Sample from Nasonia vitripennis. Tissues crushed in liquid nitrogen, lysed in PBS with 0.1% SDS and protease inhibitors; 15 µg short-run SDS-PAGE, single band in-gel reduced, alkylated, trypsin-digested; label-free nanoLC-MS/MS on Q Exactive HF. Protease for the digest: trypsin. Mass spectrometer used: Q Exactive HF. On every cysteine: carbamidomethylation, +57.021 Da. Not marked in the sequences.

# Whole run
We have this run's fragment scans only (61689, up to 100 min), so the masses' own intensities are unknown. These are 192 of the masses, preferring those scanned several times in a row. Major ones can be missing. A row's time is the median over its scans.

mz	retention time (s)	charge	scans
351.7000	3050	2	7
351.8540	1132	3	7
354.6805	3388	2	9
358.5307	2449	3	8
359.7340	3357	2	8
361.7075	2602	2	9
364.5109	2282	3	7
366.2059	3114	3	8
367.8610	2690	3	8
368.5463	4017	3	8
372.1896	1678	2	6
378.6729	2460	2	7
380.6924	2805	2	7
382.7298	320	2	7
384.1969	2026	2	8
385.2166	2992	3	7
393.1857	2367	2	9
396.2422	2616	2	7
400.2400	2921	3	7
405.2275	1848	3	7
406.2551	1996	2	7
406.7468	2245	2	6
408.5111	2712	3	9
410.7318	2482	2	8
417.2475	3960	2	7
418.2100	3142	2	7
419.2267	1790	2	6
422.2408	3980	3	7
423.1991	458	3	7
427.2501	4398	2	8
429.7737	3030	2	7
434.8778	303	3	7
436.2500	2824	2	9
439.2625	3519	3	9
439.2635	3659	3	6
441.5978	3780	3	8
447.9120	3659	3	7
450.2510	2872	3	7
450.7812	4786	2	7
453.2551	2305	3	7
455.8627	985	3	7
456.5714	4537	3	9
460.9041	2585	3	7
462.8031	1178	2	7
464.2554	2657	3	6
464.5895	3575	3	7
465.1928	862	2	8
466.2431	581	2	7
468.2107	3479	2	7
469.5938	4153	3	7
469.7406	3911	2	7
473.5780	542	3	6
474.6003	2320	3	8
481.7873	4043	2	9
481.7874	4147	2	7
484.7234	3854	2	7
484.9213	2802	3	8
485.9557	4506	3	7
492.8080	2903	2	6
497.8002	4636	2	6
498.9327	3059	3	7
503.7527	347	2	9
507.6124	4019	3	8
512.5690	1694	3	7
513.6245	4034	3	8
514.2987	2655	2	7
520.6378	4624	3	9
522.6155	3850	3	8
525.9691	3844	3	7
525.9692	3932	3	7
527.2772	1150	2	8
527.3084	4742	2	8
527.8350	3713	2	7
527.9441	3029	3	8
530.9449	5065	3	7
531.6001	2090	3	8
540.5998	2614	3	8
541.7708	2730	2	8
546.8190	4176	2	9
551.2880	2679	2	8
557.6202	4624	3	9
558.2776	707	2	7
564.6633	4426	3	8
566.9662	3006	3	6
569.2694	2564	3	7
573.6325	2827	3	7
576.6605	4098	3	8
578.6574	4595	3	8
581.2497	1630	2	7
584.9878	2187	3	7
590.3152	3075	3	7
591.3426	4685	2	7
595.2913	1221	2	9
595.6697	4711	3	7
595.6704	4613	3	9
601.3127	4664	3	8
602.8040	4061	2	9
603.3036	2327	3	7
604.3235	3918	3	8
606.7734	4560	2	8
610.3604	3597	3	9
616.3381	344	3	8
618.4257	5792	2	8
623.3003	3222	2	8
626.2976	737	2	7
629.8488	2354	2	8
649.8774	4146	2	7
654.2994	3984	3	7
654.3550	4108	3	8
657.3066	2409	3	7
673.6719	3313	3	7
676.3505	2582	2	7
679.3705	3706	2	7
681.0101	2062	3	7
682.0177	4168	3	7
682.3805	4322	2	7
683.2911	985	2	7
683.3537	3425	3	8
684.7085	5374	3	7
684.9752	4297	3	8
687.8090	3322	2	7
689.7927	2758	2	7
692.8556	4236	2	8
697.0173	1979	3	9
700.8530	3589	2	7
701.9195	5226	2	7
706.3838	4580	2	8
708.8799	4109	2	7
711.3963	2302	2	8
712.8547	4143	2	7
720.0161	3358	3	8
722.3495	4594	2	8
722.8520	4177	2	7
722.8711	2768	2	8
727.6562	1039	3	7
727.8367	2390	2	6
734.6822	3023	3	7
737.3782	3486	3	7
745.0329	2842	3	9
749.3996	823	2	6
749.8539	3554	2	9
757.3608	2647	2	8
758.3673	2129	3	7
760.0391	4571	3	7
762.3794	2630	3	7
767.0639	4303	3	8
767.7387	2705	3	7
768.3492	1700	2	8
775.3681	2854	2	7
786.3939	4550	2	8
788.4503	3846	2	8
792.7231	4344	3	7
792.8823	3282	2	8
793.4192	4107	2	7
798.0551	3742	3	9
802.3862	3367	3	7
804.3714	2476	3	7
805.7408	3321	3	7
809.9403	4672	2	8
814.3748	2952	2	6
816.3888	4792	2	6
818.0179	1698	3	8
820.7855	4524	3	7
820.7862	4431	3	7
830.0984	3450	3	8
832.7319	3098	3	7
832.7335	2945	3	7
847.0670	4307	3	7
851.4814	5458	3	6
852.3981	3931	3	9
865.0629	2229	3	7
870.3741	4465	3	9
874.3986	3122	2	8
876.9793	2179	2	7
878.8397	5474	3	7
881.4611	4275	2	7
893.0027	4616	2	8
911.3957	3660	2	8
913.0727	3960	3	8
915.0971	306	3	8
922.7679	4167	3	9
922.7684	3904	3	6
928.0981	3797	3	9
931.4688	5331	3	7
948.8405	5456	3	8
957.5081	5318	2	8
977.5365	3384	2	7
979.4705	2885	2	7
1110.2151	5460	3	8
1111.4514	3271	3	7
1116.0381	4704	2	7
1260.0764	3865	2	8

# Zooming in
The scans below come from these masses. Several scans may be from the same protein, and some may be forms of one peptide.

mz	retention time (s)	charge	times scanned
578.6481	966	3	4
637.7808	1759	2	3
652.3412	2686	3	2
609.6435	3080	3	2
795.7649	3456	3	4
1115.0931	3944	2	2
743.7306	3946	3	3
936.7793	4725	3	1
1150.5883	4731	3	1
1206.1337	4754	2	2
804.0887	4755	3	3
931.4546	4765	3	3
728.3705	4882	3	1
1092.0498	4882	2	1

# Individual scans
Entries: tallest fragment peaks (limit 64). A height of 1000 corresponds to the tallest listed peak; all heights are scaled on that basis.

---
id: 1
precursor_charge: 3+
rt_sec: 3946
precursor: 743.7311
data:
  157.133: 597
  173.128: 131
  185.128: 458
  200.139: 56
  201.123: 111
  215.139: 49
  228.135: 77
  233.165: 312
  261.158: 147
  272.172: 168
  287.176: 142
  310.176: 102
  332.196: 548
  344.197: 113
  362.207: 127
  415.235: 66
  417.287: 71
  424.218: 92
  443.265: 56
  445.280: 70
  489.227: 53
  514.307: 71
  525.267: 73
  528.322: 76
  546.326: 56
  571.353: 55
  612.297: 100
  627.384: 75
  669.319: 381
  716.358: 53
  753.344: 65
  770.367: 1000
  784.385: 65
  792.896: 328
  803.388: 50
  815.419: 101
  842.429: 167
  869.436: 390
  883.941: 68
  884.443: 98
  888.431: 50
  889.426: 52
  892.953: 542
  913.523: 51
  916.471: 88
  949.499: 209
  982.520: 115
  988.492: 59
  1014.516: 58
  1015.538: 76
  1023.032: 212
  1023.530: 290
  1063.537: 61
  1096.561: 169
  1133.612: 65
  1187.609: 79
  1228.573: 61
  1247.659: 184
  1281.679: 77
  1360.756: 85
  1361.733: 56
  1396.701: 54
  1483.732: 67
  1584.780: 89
Assignments:
157.133: a2
173.128: TV-CO internal
185.128: b2
200.139: NL-CO internal
201.123: TV internal
215.139: IT internal
228.135: NL internal
233.165: IF-CO internal
261.158: IF internal
310.176: y2
332.196: b3
344.197: FIT-H2O internal
362.207: FIT internal
417.287: a4
424.218: y3
445.280: b4
525.267: y4
528.322: b5-H2O
546.326: b5
612.297: y5
627.384: b6-H2O
669.319: y6
753.344: y7-NH3
770.367: y7
784.385: y15-NH3 2+
792.896: y15 2+
842.429: y16 2+
869.436: y8
883.941: y17-H2O 2+
884.443: y17-NH3 2+
892.953: y17 2+
949.499: y18 2+
982.520: y9
1014.516: y19-NH3 2+
1023.032: y19 2+
1023.530: y19 2+ isotope
1096.561: y10
1133.612: b11
1247.659: b12
1281.679: y12
1360.756: b13
1396.701: y13
1483.732: y14
1584.780: y15
Candidate peptides:
1) AIFITVTSDGKNLVTGSTNYK, probability 99%
From: Apolipophorins (100120378, A0A7M7G5E8)

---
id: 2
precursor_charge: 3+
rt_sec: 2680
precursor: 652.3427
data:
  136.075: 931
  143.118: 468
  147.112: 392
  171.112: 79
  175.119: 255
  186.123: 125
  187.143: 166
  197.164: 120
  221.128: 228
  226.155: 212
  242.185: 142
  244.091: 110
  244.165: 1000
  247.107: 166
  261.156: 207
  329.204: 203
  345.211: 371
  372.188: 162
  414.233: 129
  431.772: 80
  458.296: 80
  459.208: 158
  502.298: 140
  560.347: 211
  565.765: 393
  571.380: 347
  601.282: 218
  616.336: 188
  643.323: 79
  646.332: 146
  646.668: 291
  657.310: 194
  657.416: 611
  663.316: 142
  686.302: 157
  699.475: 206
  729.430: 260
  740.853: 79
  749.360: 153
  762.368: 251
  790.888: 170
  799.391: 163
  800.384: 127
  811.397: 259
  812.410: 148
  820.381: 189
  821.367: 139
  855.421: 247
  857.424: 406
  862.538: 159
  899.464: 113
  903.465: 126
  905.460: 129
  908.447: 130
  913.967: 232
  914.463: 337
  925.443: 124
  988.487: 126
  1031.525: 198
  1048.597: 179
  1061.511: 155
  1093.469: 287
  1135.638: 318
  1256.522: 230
Assignments:
136.075: immonium Y
143.118: LG-CO internal
147.112: y1
171.112: LG internal
226.155: y2-H2O
242.185: b2
244.091: NE internal
244.165: y2
345.211: y3
414.233: b4
431.772: y7 2+
458.296: y4
571.380: y5
646.332: parent-H2O 3+
646.668: parent-NH3 3+
657.310: b6
699.475: y6
740.853: b13-NH3 2+
749.360: b13 2+
820.381: b7
857.424: y15 2+
862.538: y7
913.967: y16 2+
914.463: y16 2+ isotope
1048.597: y9
1093.469: b10
1135.638: y10
1256.522: b11
Candidate peptides:
1) KLGDNEYSGEYKLITPK, probability 99%
From: Apolipophorins (100120378, A0A7M7G5E8)

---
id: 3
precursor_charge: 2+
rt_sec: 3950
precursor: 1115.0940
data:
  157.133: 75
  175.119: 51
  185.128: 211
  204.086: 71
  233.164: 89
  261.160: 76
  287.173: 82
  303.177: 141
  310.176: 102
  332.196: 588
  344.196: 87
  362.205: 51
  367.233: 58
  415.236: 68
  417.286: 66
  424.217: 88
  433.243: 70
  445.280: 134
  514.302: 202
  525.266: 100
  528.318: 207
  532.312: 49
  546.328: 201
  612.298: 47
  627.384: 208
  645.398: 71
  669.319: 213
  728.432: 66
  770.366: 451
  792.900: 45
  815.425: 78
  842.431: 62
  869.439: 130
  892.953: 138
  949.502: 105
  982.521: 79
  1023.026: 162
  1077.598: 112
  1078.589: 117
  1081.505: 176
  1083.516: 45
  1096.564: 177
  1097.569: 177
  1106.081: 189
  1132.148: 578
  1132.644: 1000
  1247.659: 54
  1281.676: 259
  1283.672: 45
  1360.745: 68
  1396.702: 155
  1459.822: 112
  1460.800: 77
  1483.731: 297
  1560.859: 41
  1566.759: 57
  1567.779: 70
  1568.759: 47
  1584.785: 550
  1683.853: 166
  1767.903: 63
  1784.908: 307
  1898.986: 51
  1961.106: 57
Same neutral mass as scan 1, at another charge and at about the same time. Shared peaks include scan 1's y13, y14, y15, y15 2+, y16 2+, y17 2+, y18 2+ and y19 2+.
Assignments:
157.133: a2
185.128: b2
233.164: IF-CO internal
261.160: IF internal
310.176: y2
332.196: b3
344.196: FIT-H2O internal
362.205: FIT internal
417.286: a4
424.217: y3
445.280: b4
525.266: y4
528.318: b5-H2O
546.328: b5
612.298: y5
627.384: b6-H2O
645.398: b6
669.319: y6
728.432: b7-H2O
770.366: y7
792.900: y15 2+
842.431: y16 2+
869.439: y8
892.953: y17 2+
949.502: y18 2+
982.521: y9
1023.026: y19 2+
1096.564: y10
1097.569: y10 isotope
1106.081: parent-H2O 2+
1247.659: b12
1281.676: y12
1360.745: b13
1396.702: y13
1459.822: b14
1483.731: y14
1560.859: b15
1566.759: y15-H2O
1584.785: y15
1683.853: y16
1784.908: y17
Candidate peptides:
1) AIFITVTSDGKNLVTGSTNYK, probability 99%
From: Apolipophorins (100120378, A0A7M7G5E8)

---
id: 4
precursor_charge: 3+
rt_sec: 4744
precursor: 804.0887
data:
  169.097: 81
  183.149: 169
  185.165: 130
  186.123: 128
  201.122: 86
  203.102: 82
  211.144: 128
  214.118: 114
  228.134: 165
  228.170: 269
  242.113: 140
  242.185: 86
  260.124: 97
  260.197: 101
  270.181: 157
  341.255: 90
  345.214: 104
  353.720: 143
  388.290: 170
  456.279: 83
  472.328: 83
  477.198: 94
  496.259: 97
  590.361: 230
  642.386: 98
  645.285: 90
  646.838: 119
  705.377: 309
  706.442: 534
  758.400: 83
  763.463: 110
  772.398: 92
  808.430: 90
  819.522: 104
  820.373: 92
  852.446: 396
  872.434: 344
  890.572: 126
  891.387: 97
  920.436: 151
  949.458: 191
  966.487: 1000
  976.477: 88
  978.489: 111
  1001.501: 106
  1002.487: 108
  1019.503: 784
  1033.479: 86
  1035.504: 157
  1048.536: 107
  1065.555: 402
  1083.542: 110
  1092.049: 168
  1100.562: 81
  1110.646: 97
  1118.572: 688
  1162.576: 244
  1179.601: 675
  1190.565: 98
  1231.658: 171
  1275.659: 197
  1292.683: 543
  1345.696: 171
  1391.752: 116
Assignments:
186.123: NV-CO internal
211.144: b2-NH3
214.118: NV internal
228.134: LN internal
228.170: b2
242.185: y2-H2O
260.197: y2
341.255: b3
388.290: y3
456.279: b4
477.198: VDDF internal
642.386: b6
705.377: y6
852.446: y7
872.434: b8
949.458: y8-NH3
966.487: y8
1001.501: b9-H2O
1019.503: b9
1035.504: y18 2+
1048.536: y9-NH3
1065.555: y9
1083.542: y19-NH3 2+
1092.049: y19 2+
1100.562: b10-H2O
1118.572: b10
1162.576: y10-NH3
1179.601: y10
1231.658: b11
1275.659: y11-NH3
1292.683: y11
1345.696: b12
1391.752: y12
Candidate peptides:
1) VKLDSVDDFVLNVNFDSDKLK, probability 99%
From: Apolipophorins (100120378, A0A7M7G5E8)

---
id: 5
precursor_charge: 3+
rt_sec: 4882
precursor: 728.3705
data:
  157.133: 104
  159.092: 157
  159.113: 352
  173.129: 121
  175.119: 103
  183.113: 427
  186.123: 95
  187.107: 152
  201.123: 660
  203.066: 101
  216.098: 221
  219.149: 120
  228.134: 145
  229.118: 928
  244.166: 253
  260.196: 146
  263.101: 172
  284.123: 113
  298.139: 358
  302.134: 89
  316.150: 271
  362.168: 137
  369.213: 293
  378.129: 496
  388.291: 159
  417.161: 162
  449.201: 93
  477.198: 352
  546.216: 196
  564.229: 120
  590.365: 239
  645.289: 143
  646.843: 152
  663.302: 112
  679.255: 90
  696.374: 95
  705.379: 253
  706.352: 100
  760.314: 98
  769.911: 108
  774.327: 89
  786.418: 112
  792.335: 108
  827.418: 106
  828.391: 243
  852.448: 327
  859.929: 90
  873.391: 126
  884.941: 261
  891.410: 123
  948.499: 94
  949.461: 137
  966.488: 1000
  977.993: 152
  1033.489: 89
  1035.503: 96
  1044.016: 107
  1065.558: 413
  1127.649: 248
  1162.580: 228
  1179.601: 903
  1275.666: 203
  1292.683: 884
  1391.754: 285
Compared with scan 4, the neutral mass is about 227.15 Da lighter. The peaks in common include that scan's y6, y7, y8, y9, y10, y11, y12 and y18 2+. Moved by the same mass: that scan's b4 to 229.118 (b2 here), b9 to 792.335 (b7 here), b10 to 891.410 (b8 here).
Assignments:
159.113: SV-CO internal
187.107: SV internal
201.123: a2
203.066: DS internal
228.134: LN internal
229.118: b2
260.196: y2
263.101: DF internal
284.123: DSV-H2O internal
298.139: b3-H2O
302.134: DSV internal
316.150: b3
362.168: DFV internal
378.129: DDF internal
388.291: y3
417.161: DSVD internal
477.198: VDDF internal
646.843: y11 2+
696.374: y12 2+
705.379: y6
769.911: y13 2+
774.327: b7-H2O
792.335: b7
827.418: y14 2+
852.448: y7
873.391: b8-H2O
884.941: y15 2+
891.410: b8
949.461: y8-NH3
966.488: y8
977.993: y17 2+
1035.503: y18 2+
1065.558: y9
1162.580: y10-NH3
1179.601: y10
1275.666: y11-NH3
1292.683: y11
1391.754: y12
Candidate peptides:
1) LDSVDDFVLNVNFDSDKLK, probability 99%
From: Apolipophorins (100120378, A0A7M7G5E8)

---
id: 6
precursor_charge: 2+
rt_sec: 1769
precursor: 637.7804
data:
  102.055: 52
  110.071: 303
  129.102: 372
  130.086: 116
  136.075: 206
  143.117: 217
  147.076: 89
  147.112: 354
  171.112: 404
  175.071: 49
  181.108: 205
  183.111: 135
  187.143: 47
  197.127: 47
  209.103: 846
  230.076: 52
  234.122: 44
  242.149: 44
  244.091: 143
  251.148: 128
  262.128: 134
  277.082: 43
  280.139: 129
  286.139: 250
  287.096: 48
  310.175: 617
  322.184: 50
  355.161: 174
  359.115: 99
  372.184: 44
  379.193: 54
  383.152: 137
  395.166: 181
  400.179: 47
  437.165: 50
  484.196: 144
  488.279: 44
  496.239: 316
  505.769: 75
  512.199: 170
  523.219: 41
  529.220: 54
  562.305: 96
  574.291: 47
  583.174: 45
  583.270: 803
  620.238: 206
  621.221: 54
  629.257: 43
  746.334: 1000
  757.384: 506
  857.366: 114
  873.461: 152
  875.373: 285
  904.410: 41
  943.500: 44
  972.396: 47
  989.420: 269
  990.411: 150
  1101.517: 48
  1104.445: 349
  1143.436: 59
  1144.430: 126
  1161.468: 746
Assignments:
102.055: immonium E
129.102: y1-H2O
130.086: y1-NH3
136.075: immonium Y
143.117: a2
147.112: y1
171.112: b2
230.076: DN internal
244.091: NE internal
286.139: b3
287.096: GDN internal
310.175: y2
383.152: b4-NH3
400.179: b4
437.165: EYSG internal
496.239: y4
512.199: b5-NH3
529.220: b5
583.270: y5
746.334: y6
857.366: y7-H2O
875.373: y7
972.396: y8-NH3
989.420: y8
1104.445: y9
1144.430: y10-NH3
1161.468: y10
Candidate peptides:
1) LGDNEYSGEYK, probability 99%
From: Apolipophorins (100120378, A0A7M7G5E8)

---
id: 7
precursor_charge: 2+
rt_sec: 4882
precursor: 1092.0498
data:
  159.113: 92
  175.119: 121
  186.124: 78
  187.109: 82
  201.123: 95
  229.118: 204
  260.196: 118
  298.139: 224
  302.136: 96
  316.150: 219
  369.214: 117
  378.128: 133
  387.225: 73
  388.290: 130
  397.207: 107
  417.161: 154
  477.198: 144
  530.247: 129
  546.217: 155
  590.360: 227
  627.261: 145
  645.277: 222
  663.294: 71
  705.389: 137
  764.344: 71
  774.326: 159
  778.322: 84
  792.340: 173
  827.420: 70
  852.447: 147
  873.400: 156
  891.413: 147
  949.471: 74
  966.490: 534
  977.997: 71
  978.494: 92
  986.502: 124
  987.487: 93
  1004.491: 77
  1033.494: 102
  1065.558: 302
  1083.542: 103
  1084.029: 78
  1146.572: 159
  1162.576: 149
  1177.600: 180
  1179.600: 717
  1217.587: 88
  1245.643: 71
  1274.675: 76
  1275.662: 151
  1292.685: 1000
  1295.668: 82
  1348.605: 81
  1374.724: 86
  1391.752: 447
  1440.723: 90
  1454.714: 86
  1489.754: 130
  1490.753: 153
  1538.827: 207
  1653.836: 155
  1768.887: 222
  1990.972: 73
The same neutral mass as scan 5, in a different charge state and at about the same time. Recurring here: scan 5's y7, y8, y9, y10, y11, y12, y14 2+ and y17 2+.
Assignments:
159.113: SV-CO internal
187.109: SV internal
201.123: a2
229.118: b2
260.196: y2
298.139: b3-H2O
302.136: DSV internal
316.150: b3
378.128: DDF internal
388.290: y3
397.207: b4-H2O
417.161: DSVD internal
477.198: VDDF internal
530.247: b5
590.360: y5
627.261: b6-H2O
645.277: b6
705.389: y6
764.344: a7
774.326: b7-H2O
792.340: b7
827.420: y14 2+
852.447: y7
873.400: b8-H2O
891.413: b8
949.471: y8-NH3
966.490: y8
977.997: y17 2+
978.494: y17 2+ isotope
986.502: b9-H2O
1004.491: b9
1065.558: y9
1083.542: parent-NH3 2+
1162.576: y10-NH3
1179.600: y10
1217.587: b11
1274.675: y11-H2O
1275.662: y11-NH3
1292.685: y11
1374.724: y12-NH3
1391.752: y12
1538.827: y13
1653.836: y14
1768.887: y15
Candidate peptides:
1) LDSVDDFVLNVNFDSDKLK, probability 99%
From: Apolipophorins (100120378, A0A7M7G5E8)

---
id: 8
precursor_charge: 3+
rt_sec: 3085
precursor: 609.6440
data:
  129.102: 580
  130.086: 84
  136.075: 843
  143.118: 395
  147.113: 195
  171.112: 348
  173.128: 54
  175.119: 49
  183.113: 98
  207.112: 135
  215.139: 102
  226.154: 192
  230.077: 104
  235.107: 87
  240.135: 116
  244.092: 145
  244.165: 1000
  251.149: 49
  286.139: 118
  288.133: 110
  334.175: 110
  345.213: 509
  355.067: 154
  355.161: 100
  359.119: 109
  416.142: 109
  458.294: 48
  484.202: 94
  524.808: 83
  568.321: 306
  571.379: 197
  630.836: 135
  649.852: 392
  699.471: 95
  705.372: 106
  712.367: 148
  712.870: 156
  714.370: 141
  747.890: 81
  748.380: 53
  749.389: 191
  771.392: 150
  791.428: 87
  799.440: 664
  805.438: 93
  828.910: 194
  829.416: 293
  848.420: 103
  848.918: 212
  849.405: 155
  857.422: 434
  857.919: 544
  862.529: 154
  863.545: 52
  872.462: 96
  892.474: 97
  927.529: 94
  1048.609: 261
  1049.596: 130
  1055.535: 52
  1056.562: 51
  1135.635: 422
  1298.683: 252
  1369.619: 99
Against scan 2, the neutral mass is about 128.10 Da lighter. The peaks in common include scan 2's y3, y4, y5, y6, y7, y9, y10 and y15 2+. Moved by the same mass: scan 2's b4 to 286.139 (b3 here).
Assignments:
129.102: y1-H2O
130.086: y1-NH3
136.075: immonium Y
143.118: a2
147.113: y1
171.112: b2
215.139: IT internal
226.154: y2-H2O
230.077: DN internal
244.092: NE internal
244.165: y2
286.139: b3
345.213: y3
359.119: DNE internal
416.142: GDNE internal
458.294: y4
524.808: y9 2+
568.321: y10 2+
571.379: y5
649.852: y11 2+
699.471: y6
705.372: y12-H2O 2+
714.370: y12 2+
771.392: y13 2+
828.910: y14 2+
829.416: y14 2+ isotope
848.420: y15-H2O 2+
848.918: y15-NH3 2+
857.422: y15 2+
857.919: y15 2+ isotope
862.529: y7
1048.609: y9
1135.635: y10
1298.683: y11
1369.619: b12
Candidate peptides:
1) LGDNEYSGEYKLITPK, probability 99%
From: Apolipophorins (100120378, A0A7M7G5E8)

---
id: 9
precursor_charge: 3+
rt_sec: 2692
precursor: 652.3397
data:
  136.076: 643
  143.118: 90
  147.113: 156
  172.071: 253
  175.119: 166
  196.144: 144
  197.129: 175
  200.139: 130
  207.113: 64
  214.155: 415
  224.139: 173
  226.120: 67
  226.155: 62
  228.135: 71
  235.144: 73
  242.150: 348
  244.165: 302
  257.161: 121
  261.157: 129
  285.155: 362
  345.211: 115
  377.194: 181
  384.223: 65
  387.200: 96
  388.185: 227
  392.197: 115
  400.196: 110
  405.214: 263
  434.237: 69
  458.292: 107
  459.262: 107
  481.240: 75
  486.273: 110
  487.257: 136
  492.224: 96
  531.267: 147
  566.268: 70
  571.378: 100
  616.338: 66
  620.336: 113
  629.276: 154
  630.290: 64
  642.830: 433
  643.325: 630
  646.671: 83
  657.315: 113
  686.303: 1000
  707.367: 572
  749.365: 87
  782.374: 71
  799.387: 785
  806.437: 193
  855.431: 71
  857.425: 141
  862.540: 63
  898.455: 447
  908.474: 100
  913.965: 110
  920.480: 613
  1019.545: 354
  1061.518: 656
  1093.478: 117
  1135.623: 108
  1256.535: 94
The same precursor as scan 2 and at about the same time. Recurring here: scan 2's y2, y3, y4, y5, y7, y10, y15 2+ and y16 2+.
Assignments:
136.076: immonium Y
147.113: y1
226.155: y2-H2O
244.165: y2
345.211: y3
458.292: y4
571.378: y5
646.671: parent-NH3 3+
657.315: b6
749.365: b13 2+
857.425: y15 2+
862.540: y7
913.965: y16 2+
1093.478: b10
1135.623: y10
1256.535: b11
Candidate peptides:
1) KLGDNEYSGEYKLITPK, probability 99%
From: Apolipophorins (100120378, A0A7M7G5E8)

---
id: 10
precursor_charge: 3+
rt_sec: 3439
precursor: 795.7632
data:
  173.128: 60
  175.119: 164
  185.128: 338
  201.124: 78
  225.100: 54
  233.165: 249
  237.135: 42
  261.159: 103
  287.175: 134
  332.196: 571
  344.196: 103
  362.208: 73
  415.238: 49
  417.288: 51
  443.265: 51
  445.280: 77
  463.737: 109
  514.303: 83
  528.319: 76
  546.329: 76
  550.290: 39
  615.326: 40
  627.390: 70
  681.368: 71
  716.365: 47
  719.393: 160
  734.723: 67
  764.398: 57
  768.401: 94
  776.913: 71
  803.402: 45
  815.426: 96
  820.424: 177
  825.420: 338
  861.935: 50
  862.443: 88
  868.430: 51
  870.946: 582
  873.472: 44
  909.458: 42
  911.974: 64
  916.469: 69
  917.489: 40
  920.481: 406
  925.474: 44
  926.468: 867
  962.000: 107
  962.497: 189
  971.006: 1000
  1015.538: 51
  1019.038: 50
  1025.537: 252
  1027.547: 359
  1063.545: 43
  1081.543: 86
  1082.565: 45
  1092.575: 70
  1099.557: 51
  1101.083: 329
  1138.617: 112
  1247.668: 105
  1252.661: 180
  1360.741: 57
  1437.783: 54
Compared with scan 3, this peptide measures about 156.09 Da heavier. Shared peaks include that scan's b2, b3, b4, b5, b12 and b13. Shifted by that mass: scan 3's y4 to 681.368 (y5 here), y5 to 768.401 (y6 here), y6 to 825.420 (y7 here), y7 to 926.468 (y8 here), y8 to 1025.537 (y9 here).
Assignments:
173.128: TV-CO internal
175.119: y1
185.128: b2
201.124: TV internal
233.165: IF-CO internal
261.159: IF internal
332.196: b3
344.196: FIT-H2O internal
362.208: FIT internal
417.288: a4
445.280: b4
463.737: y8 2+
528.319: b5-H2O
546.329: b5
615.326: b12-H2O 2+
627.390: b6-H2O
681.368: y5
719.393: y13 2+
768.401: y6
776.913: y14 2+
820.424: y15 2+
825.420: y7
861.935: y16-H2O 2+
862.443: y16-H2O 2+ isotope
870.946: y16 2+
911.974: y17-NH3 2+
920.481: y17 2+
926.468: y8
962.000: y18-H2O 2+
962.497: y18-NH3 2+
971.006: y18 2+
1019.038: y19-NH3 2+
1025.537: y9
1027.547: y19 2+
1092.575: y20-NH3 2+
1101.083: y20 2+
1138.617: y10
1247.668: b12
1252.661: y11
1360.741: b13
1437.783: y13
Candidate peptides:
1) AIFITVTSDGKNLVTGSTNYKR, probability 99%
From: Apolipophorins (100120378, A0A7M7G5E8)

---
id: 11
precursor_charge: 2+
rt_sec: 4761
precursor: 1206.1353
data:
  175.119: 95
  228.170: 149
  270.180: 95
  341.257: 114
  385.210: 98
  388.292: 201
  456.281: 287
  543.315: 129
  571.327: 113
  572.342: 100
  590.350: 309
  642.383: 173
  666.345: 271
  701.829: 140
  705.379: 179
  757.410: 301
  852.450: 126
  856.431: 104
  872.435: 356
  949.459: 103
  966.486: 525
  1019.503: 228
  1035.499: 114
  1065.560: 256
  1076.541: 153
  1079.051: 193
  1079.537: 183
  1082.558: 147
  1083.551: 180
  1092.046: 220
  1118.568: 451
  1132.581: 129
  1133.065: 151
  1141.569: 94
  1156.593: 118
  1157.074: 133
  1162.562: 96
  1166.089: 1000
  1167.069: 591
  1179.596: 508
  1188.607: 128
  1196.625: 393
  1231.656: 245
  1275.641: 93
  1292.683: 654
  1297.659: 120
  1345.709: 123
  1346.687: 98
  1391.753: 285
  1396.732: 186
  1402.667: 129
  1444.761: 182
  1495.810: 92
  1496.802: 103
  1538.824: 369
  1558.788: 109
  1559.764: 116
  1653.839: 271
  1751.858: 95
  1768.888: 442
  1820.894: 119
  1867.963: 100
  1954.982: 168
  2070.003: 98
Assignments:
228.170: b2
341.257: b3
388.292: y3
456.281: b4
543.315: b5
572.342: y5-H2O
590.350: y5
642.383: b6
705.379: y6
757.410: b7
852.450: y7
872.435: b8
949.459: y8-NH3
966.486: y8
1019.503: b9
1035.499: y18 2+
1065.560: y9
1083.551: y19-NH3 2+
1092.046: y19 2+
1118.568: b10
1132.581: b20 2+
1162.562: y10-NH3
1179.596: y10
1196.625: parent-H2O 2+
1231.656: b11
1275.641: y11-NH3
1292.683: y11
1345.709: b12
1391.753: y12
1444.761: b13
1538.824: y13
1558.788: b14
1653.839: y14
1751.858: y15-NH3
1768.888: y15
1820.894: b16
1867.963: y16
1954.982: y17
2070.003: y18
Candidate peptides:
1) VKLDSVDDFVLNVNFDSDKLK with an M+1 precursor, probability 99%
From: Apolipophorins (100120378, A0A7M7G5E8)

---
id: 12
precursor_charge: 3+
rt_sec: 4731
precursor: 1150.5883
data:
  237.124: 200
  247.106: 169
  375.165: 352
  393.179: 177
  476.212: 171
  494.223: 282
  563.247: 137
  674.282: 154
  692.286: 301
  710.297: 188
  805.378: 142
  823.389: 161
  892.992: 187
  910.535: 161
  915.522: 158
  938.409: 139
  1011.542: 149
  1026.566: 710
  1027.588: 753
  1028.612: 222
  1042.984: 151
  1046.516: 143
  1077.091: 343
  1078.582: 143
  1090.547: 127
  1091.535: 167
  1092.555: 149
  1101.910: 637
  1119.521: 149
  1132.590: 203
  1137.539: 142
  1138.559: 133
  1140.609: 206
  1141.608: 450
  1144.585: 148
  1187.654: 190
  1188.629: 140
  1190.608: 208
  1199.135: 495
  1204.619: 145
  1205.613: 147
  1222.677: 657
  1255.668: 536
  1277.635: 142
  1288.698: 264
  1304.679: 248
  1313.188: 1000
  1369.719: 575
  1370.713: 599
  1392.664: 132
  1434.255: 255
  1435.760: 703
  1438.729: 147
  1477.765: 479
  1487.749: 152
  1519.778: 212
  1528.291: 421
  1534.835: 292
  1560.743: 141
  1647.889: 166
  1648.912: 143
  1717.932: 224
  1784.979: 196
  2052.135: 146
Assignments:
237.124: a2
247.106: b2-H2O
375.165: b3-H2O
393.179: b3
476.212: b4-H2O
494.223: b4
563.247: b5-H2O
692.286: b6-H2O
710.297: b6
805.378: b7-H2O
823.389: b7
892.992: y16 2+
938.409: b8
1026.566: y19 2+
1077.091: y20 2+
1132.590: y21-H2O 2+
1141.608: y21 2+
1187.654: y11
1190.608: y22-NH3 2+
1199.135: y22 2+
1255.668: y23 2+
1288.698: y12
1304.679: y24-NH3 2+
1313.188: y24 2+
1369.719: y25 2+
1434.255: y26 2+
1435.760: y13
1477.765: y27 2+
1519.778: y28-NH3 2+
1528.291: y28 2+
1534.835: y14
1647.889: y15
1784.979: y16
2052.135: y19
Candidate peptides:
1) YTQTSEIDLDETPGIHLVFTCPAGKTELLAK with an M+2 precursor, probability 99%
From: Apolipophorins (100120378, A0A7M7G5E8)

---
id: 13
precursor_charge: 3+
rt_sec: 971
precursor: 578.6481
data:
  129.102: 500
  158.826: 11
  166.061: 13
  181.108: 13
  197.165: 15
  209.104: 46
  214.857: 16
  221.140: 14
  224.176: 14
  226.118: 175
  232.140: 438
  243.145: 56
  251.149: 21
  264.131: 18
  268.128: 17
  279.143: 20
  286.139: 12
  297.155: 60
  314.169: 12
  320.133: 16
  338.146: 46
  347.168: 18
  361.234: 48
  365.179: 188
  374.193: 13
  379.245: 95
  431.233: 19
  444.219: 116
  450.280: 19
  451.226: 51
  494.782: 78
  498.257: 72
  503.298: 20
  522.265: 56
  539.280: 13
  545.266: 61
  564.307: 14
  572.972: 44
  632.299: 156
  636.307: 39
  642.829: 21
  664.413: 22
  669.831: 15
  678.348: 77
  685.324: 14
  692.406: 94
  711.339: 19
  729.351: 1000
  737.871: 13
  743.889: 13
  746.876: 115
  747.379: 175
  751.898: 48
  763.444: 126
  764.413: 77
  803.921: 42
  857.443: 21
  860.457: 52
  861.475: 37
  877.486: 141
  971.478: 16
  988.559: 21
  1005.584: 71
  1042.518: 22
Assignments:
181.108: HA-CO internal
209.104: HA internal
224.176: b2-H2O
232.140: y2
243.145: NK internal
251.149: IH internal
264.131: y5-H2O 2+
268.128: PST-H2O internal
286.139: PST internal
314.169: AEI internal
320.133: HAE-H2O internal
338.146: HAE internal
347.168: y3
361.234: b3-H2O
365.179: y7 2+
379.245: b3
444.219: y4
450.280: b4
451.226: IHAE internal
494.782: b9-NH3 2+
498.257: y14 3+
503.298: b9 2+
545.266: y5
572.972: parent-NH3 3+
632.299: y6
642.829: y12 2+
664.413: a6
669.831: y13-NH3 2+
678.348: y13 2+
692.406: b6
711.339: y7-H2O
729.351: y7
737.871: y14-H2O 2+
746.876: y14 2+
747.379: y14 2+ isotope
751.898: b14 2+
763.444: b7
857.443: y8
860.457: b8-NH3
877.486: b8
988.559: b9-NH3
1005.584: b9
1042.518: y10
Candidate peptides:
1) KIHAEIANKPSTPDGR, probability 99%
From: Apolipophorins (100120378, A0A7M7G5E8)

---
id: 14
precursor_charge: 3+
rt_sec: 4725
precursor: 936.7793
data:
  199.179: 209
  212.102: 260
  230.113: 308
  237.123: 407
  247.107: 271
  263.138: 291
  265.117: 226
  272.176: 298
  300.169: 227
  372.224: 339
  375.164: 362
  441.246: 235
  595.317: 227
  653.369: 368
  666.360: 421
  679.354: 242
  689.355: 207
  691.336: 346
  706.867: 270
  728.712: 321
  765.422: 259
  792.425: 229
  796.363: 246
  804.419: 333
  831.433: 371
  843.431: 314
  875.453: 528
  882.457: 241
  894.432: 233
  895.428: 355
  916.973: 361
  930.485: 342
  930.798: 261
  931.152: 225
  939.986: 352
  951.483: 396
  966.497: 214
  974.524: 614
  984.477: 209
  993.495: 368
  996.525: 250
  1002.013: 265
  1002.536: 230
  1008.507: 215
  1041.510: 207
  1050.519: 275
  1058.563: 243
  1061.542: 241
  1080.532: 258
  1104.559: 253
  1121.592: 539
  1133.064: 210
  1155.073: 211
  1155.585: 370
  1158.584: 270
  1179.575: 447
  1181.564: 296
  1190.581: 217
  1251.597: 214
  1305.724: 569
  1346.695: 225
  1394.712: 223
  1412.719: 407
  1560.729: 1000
Assignments: none
Candidate peptides: not identified

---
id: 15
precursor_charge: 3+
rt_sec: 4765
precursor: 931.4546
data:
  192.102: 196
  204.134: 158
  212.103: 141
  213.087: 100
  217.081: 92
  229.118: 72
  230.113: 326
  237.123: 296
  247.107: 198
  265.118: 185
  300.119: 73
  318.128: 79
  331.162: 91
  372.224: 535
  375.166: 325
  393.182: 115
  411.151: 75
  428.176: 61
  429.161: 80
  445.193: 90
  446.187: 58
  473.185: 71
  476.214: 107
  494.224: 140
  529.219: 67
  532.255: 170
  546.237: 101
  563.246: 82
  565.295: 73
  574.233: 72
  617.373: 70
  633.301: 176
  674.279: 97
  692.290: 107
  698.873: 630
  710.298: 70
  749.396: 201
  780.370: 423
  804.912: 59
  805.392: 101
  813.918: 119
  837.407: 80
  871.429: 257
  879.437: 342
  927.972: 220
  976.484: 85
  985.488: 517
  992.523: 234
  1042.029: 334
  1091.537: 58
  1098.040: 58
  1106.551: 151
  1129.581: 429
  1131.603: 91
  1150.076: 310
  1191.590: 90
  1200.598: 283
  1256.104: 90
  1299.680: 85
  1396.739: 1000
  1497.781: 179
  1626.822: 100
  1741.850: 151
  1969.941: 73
Assignments:
204.134: y2
212.103: TQ-H2O internal
217.081: SE internal
229.118: ID internal
230.113: TQ internal
237.123: a2
247.107: b2-H2O
265.118: b2
300.119: TSE-H2O internal
318.128: TSE internal
331.162: TQT internal
372.224: y4
375.166: b3-H2O
445.193: SEID internal
446.187: QTSE internal
473.185: DLDE internal
476.214: b4-H2O
494.224: b4
532.255: y5
563.246: b5-H2O
565.295: y10 2+
617.373: PGIHLV internal
633.301: y6
692.290: b6-H2O
698.873: y13 2+
710.298: b6
749.396: y14 2+
780.370: y7
804.912: y15-H2O 2+
813.918: y15 2+
871.429: y16 2+
879.437: y8
927.972: y17 2+
976.484: y18-H2O 2+
985.488: y18 2+
992.523: y9
1042.029: y19 2+
1098.040: y20-NH3 2+
1106.551: y20 2+
1129.581: y10
1150.076: y21 2+
1191.590: y22-H2O 2+
1200.598: y22 2+
1256.104: y23-NH3 2+
1299.680: y12
1396.739: y13
1497.781: y14
1626.822: y15
1741.850: y16
Candidate peptides:
1) YTQTSEIDLDETPGIHLVFTCPAGK, probability 99%
From: Apolipophorins (100120378, A0A7M7G5E8)

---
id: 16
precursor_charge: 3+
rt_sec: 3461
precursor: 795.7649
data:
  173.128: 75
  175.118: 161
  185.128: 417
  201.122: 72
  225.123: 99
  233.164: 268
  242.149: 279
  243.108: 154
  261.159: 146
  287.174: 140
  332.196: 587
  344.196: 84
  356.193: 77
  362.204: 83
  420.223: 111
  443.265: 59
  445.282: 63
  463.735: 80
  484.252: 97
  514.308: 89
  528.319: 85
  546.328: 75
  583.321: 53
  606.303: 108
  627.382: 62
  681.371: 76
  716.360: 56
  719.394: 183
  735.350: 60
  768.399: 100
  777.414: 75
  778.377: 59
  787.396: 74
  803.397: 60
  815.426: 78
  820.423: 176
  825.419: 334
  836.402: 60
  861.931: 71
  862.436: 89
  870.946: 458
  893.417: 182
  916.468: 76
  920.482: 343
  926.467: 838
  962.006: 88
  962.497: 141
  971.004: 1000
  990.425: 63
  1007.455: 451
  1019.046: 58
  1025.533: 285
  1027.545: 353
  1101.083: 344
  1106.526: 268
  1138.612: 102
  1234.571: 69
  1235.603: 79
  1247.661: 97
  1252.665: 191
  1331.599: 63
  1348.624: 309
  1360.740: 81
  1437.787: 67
The same precursor as scan 10 and at about the same time. Recurring here: scan 10's y13, y13 2+, y15 2+, y16 2+, y17 2+, y18 2+, y19 2+ and y20 2+.
Assignments:
173.128: TV-CO internal
175.118: y1
185.128: b2
201.122: TV internal
233.164: IF-CO internal
261.159: IF internal
332.196: b3
344.196: FIT-H2O internal
362.204: FIT internal
445.282: b4
463.735: y8 2+
528.319: b5-H2O
546.328: b5
627.382: b6-H2O
681.371: y5
719.394: y13 2+
768.399: y6
820.423: y15 2+
825.419: y7
862.436: y16-NH3 2+
870.946: y16 2+
920.482: y17 2+
926.467: y8
962.006: y18-H2O 2+
962.497: y18-NH3 2+
971.004: y18 2+
1025.533: y9
1027.545: y19 2+
1101.083: y20 2+
1138.612: y10
1247.661: b12
1252.665: y11
1360.740: b13
1437.787: y13
Candidate peptides:
1) AIFITVTSDGKNLVTGSTNYKR, probability 99%
From: Apolipophorins (100120378, A0A7M7G5E8)

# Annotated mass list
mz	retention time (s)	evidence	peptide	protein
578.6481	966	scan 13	KIHAEIANKPSTPDGR	Apolipophorins (A0A7M7G5E8)
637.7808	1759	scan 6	LGDNEYSGEYK	Apolipophorins (A0A7M7G5E8)
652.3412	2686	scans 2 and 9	KLGDNEYSGEYKLITPK	Apolipophorins (A0A7M7G5E8)
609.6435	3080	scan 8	LGDNEYSGEYKLITPK	Apolipophorins (A0A7M7G5E8)
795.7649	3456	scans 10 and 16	AIFITVTSDGKNLVTGSTNYKR	Apolipophorins (A0A7M7G5E8)
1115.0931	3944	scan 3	AIFITVTSDGKNLVTGSTNYK	Apolipophorins (A0A7M7G5E8)
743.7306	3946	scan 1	AIFITVTSDGKNLVTGSTNYK	Apolipophorins (A0A7M7G5E8)
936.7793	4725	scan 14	unknown	-
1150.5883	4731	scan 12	YTQTSEIDLDETPGIHLVFTCPAGKTELLAK with an M+2 precursor	Apolipophorins (A0A7M7G5E8)
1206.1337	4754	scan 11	VKLDSVDDFVLNVNFDSDKLK with an M+1 precursor	Apolipophorins (A0A7M7G5E8)
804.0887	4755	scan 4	VKLDSVDDFVLNVNFDSDKLK	Apolipophorins (A0A7M7G5E8)
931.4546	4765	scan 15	YTQTSEIDLDETPGIHLVFTCPAGK	Apolipophorins (A0A7M7G5E8)
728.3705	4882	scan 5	LDSVDDFVLNVNFDSDKLK	Apolipophorins (A0A7M7G5E8)
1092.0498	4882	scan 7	LDSVDDFVLNVNFDSDKLK	Apolipophorins (A0A7M7G5E8)

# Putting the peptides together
- Scans 1, 2, 3, 4, 5, 6, 7, 8, 9, 10, 11, 12, 13, 15 and 16: 10 peptides of Apolipophorins (100120378, A0A7M7G5E8). These scans cover residues 1873-1903, 1906-1922, 1931-1951 and 1954-1991 of its 3385 residues.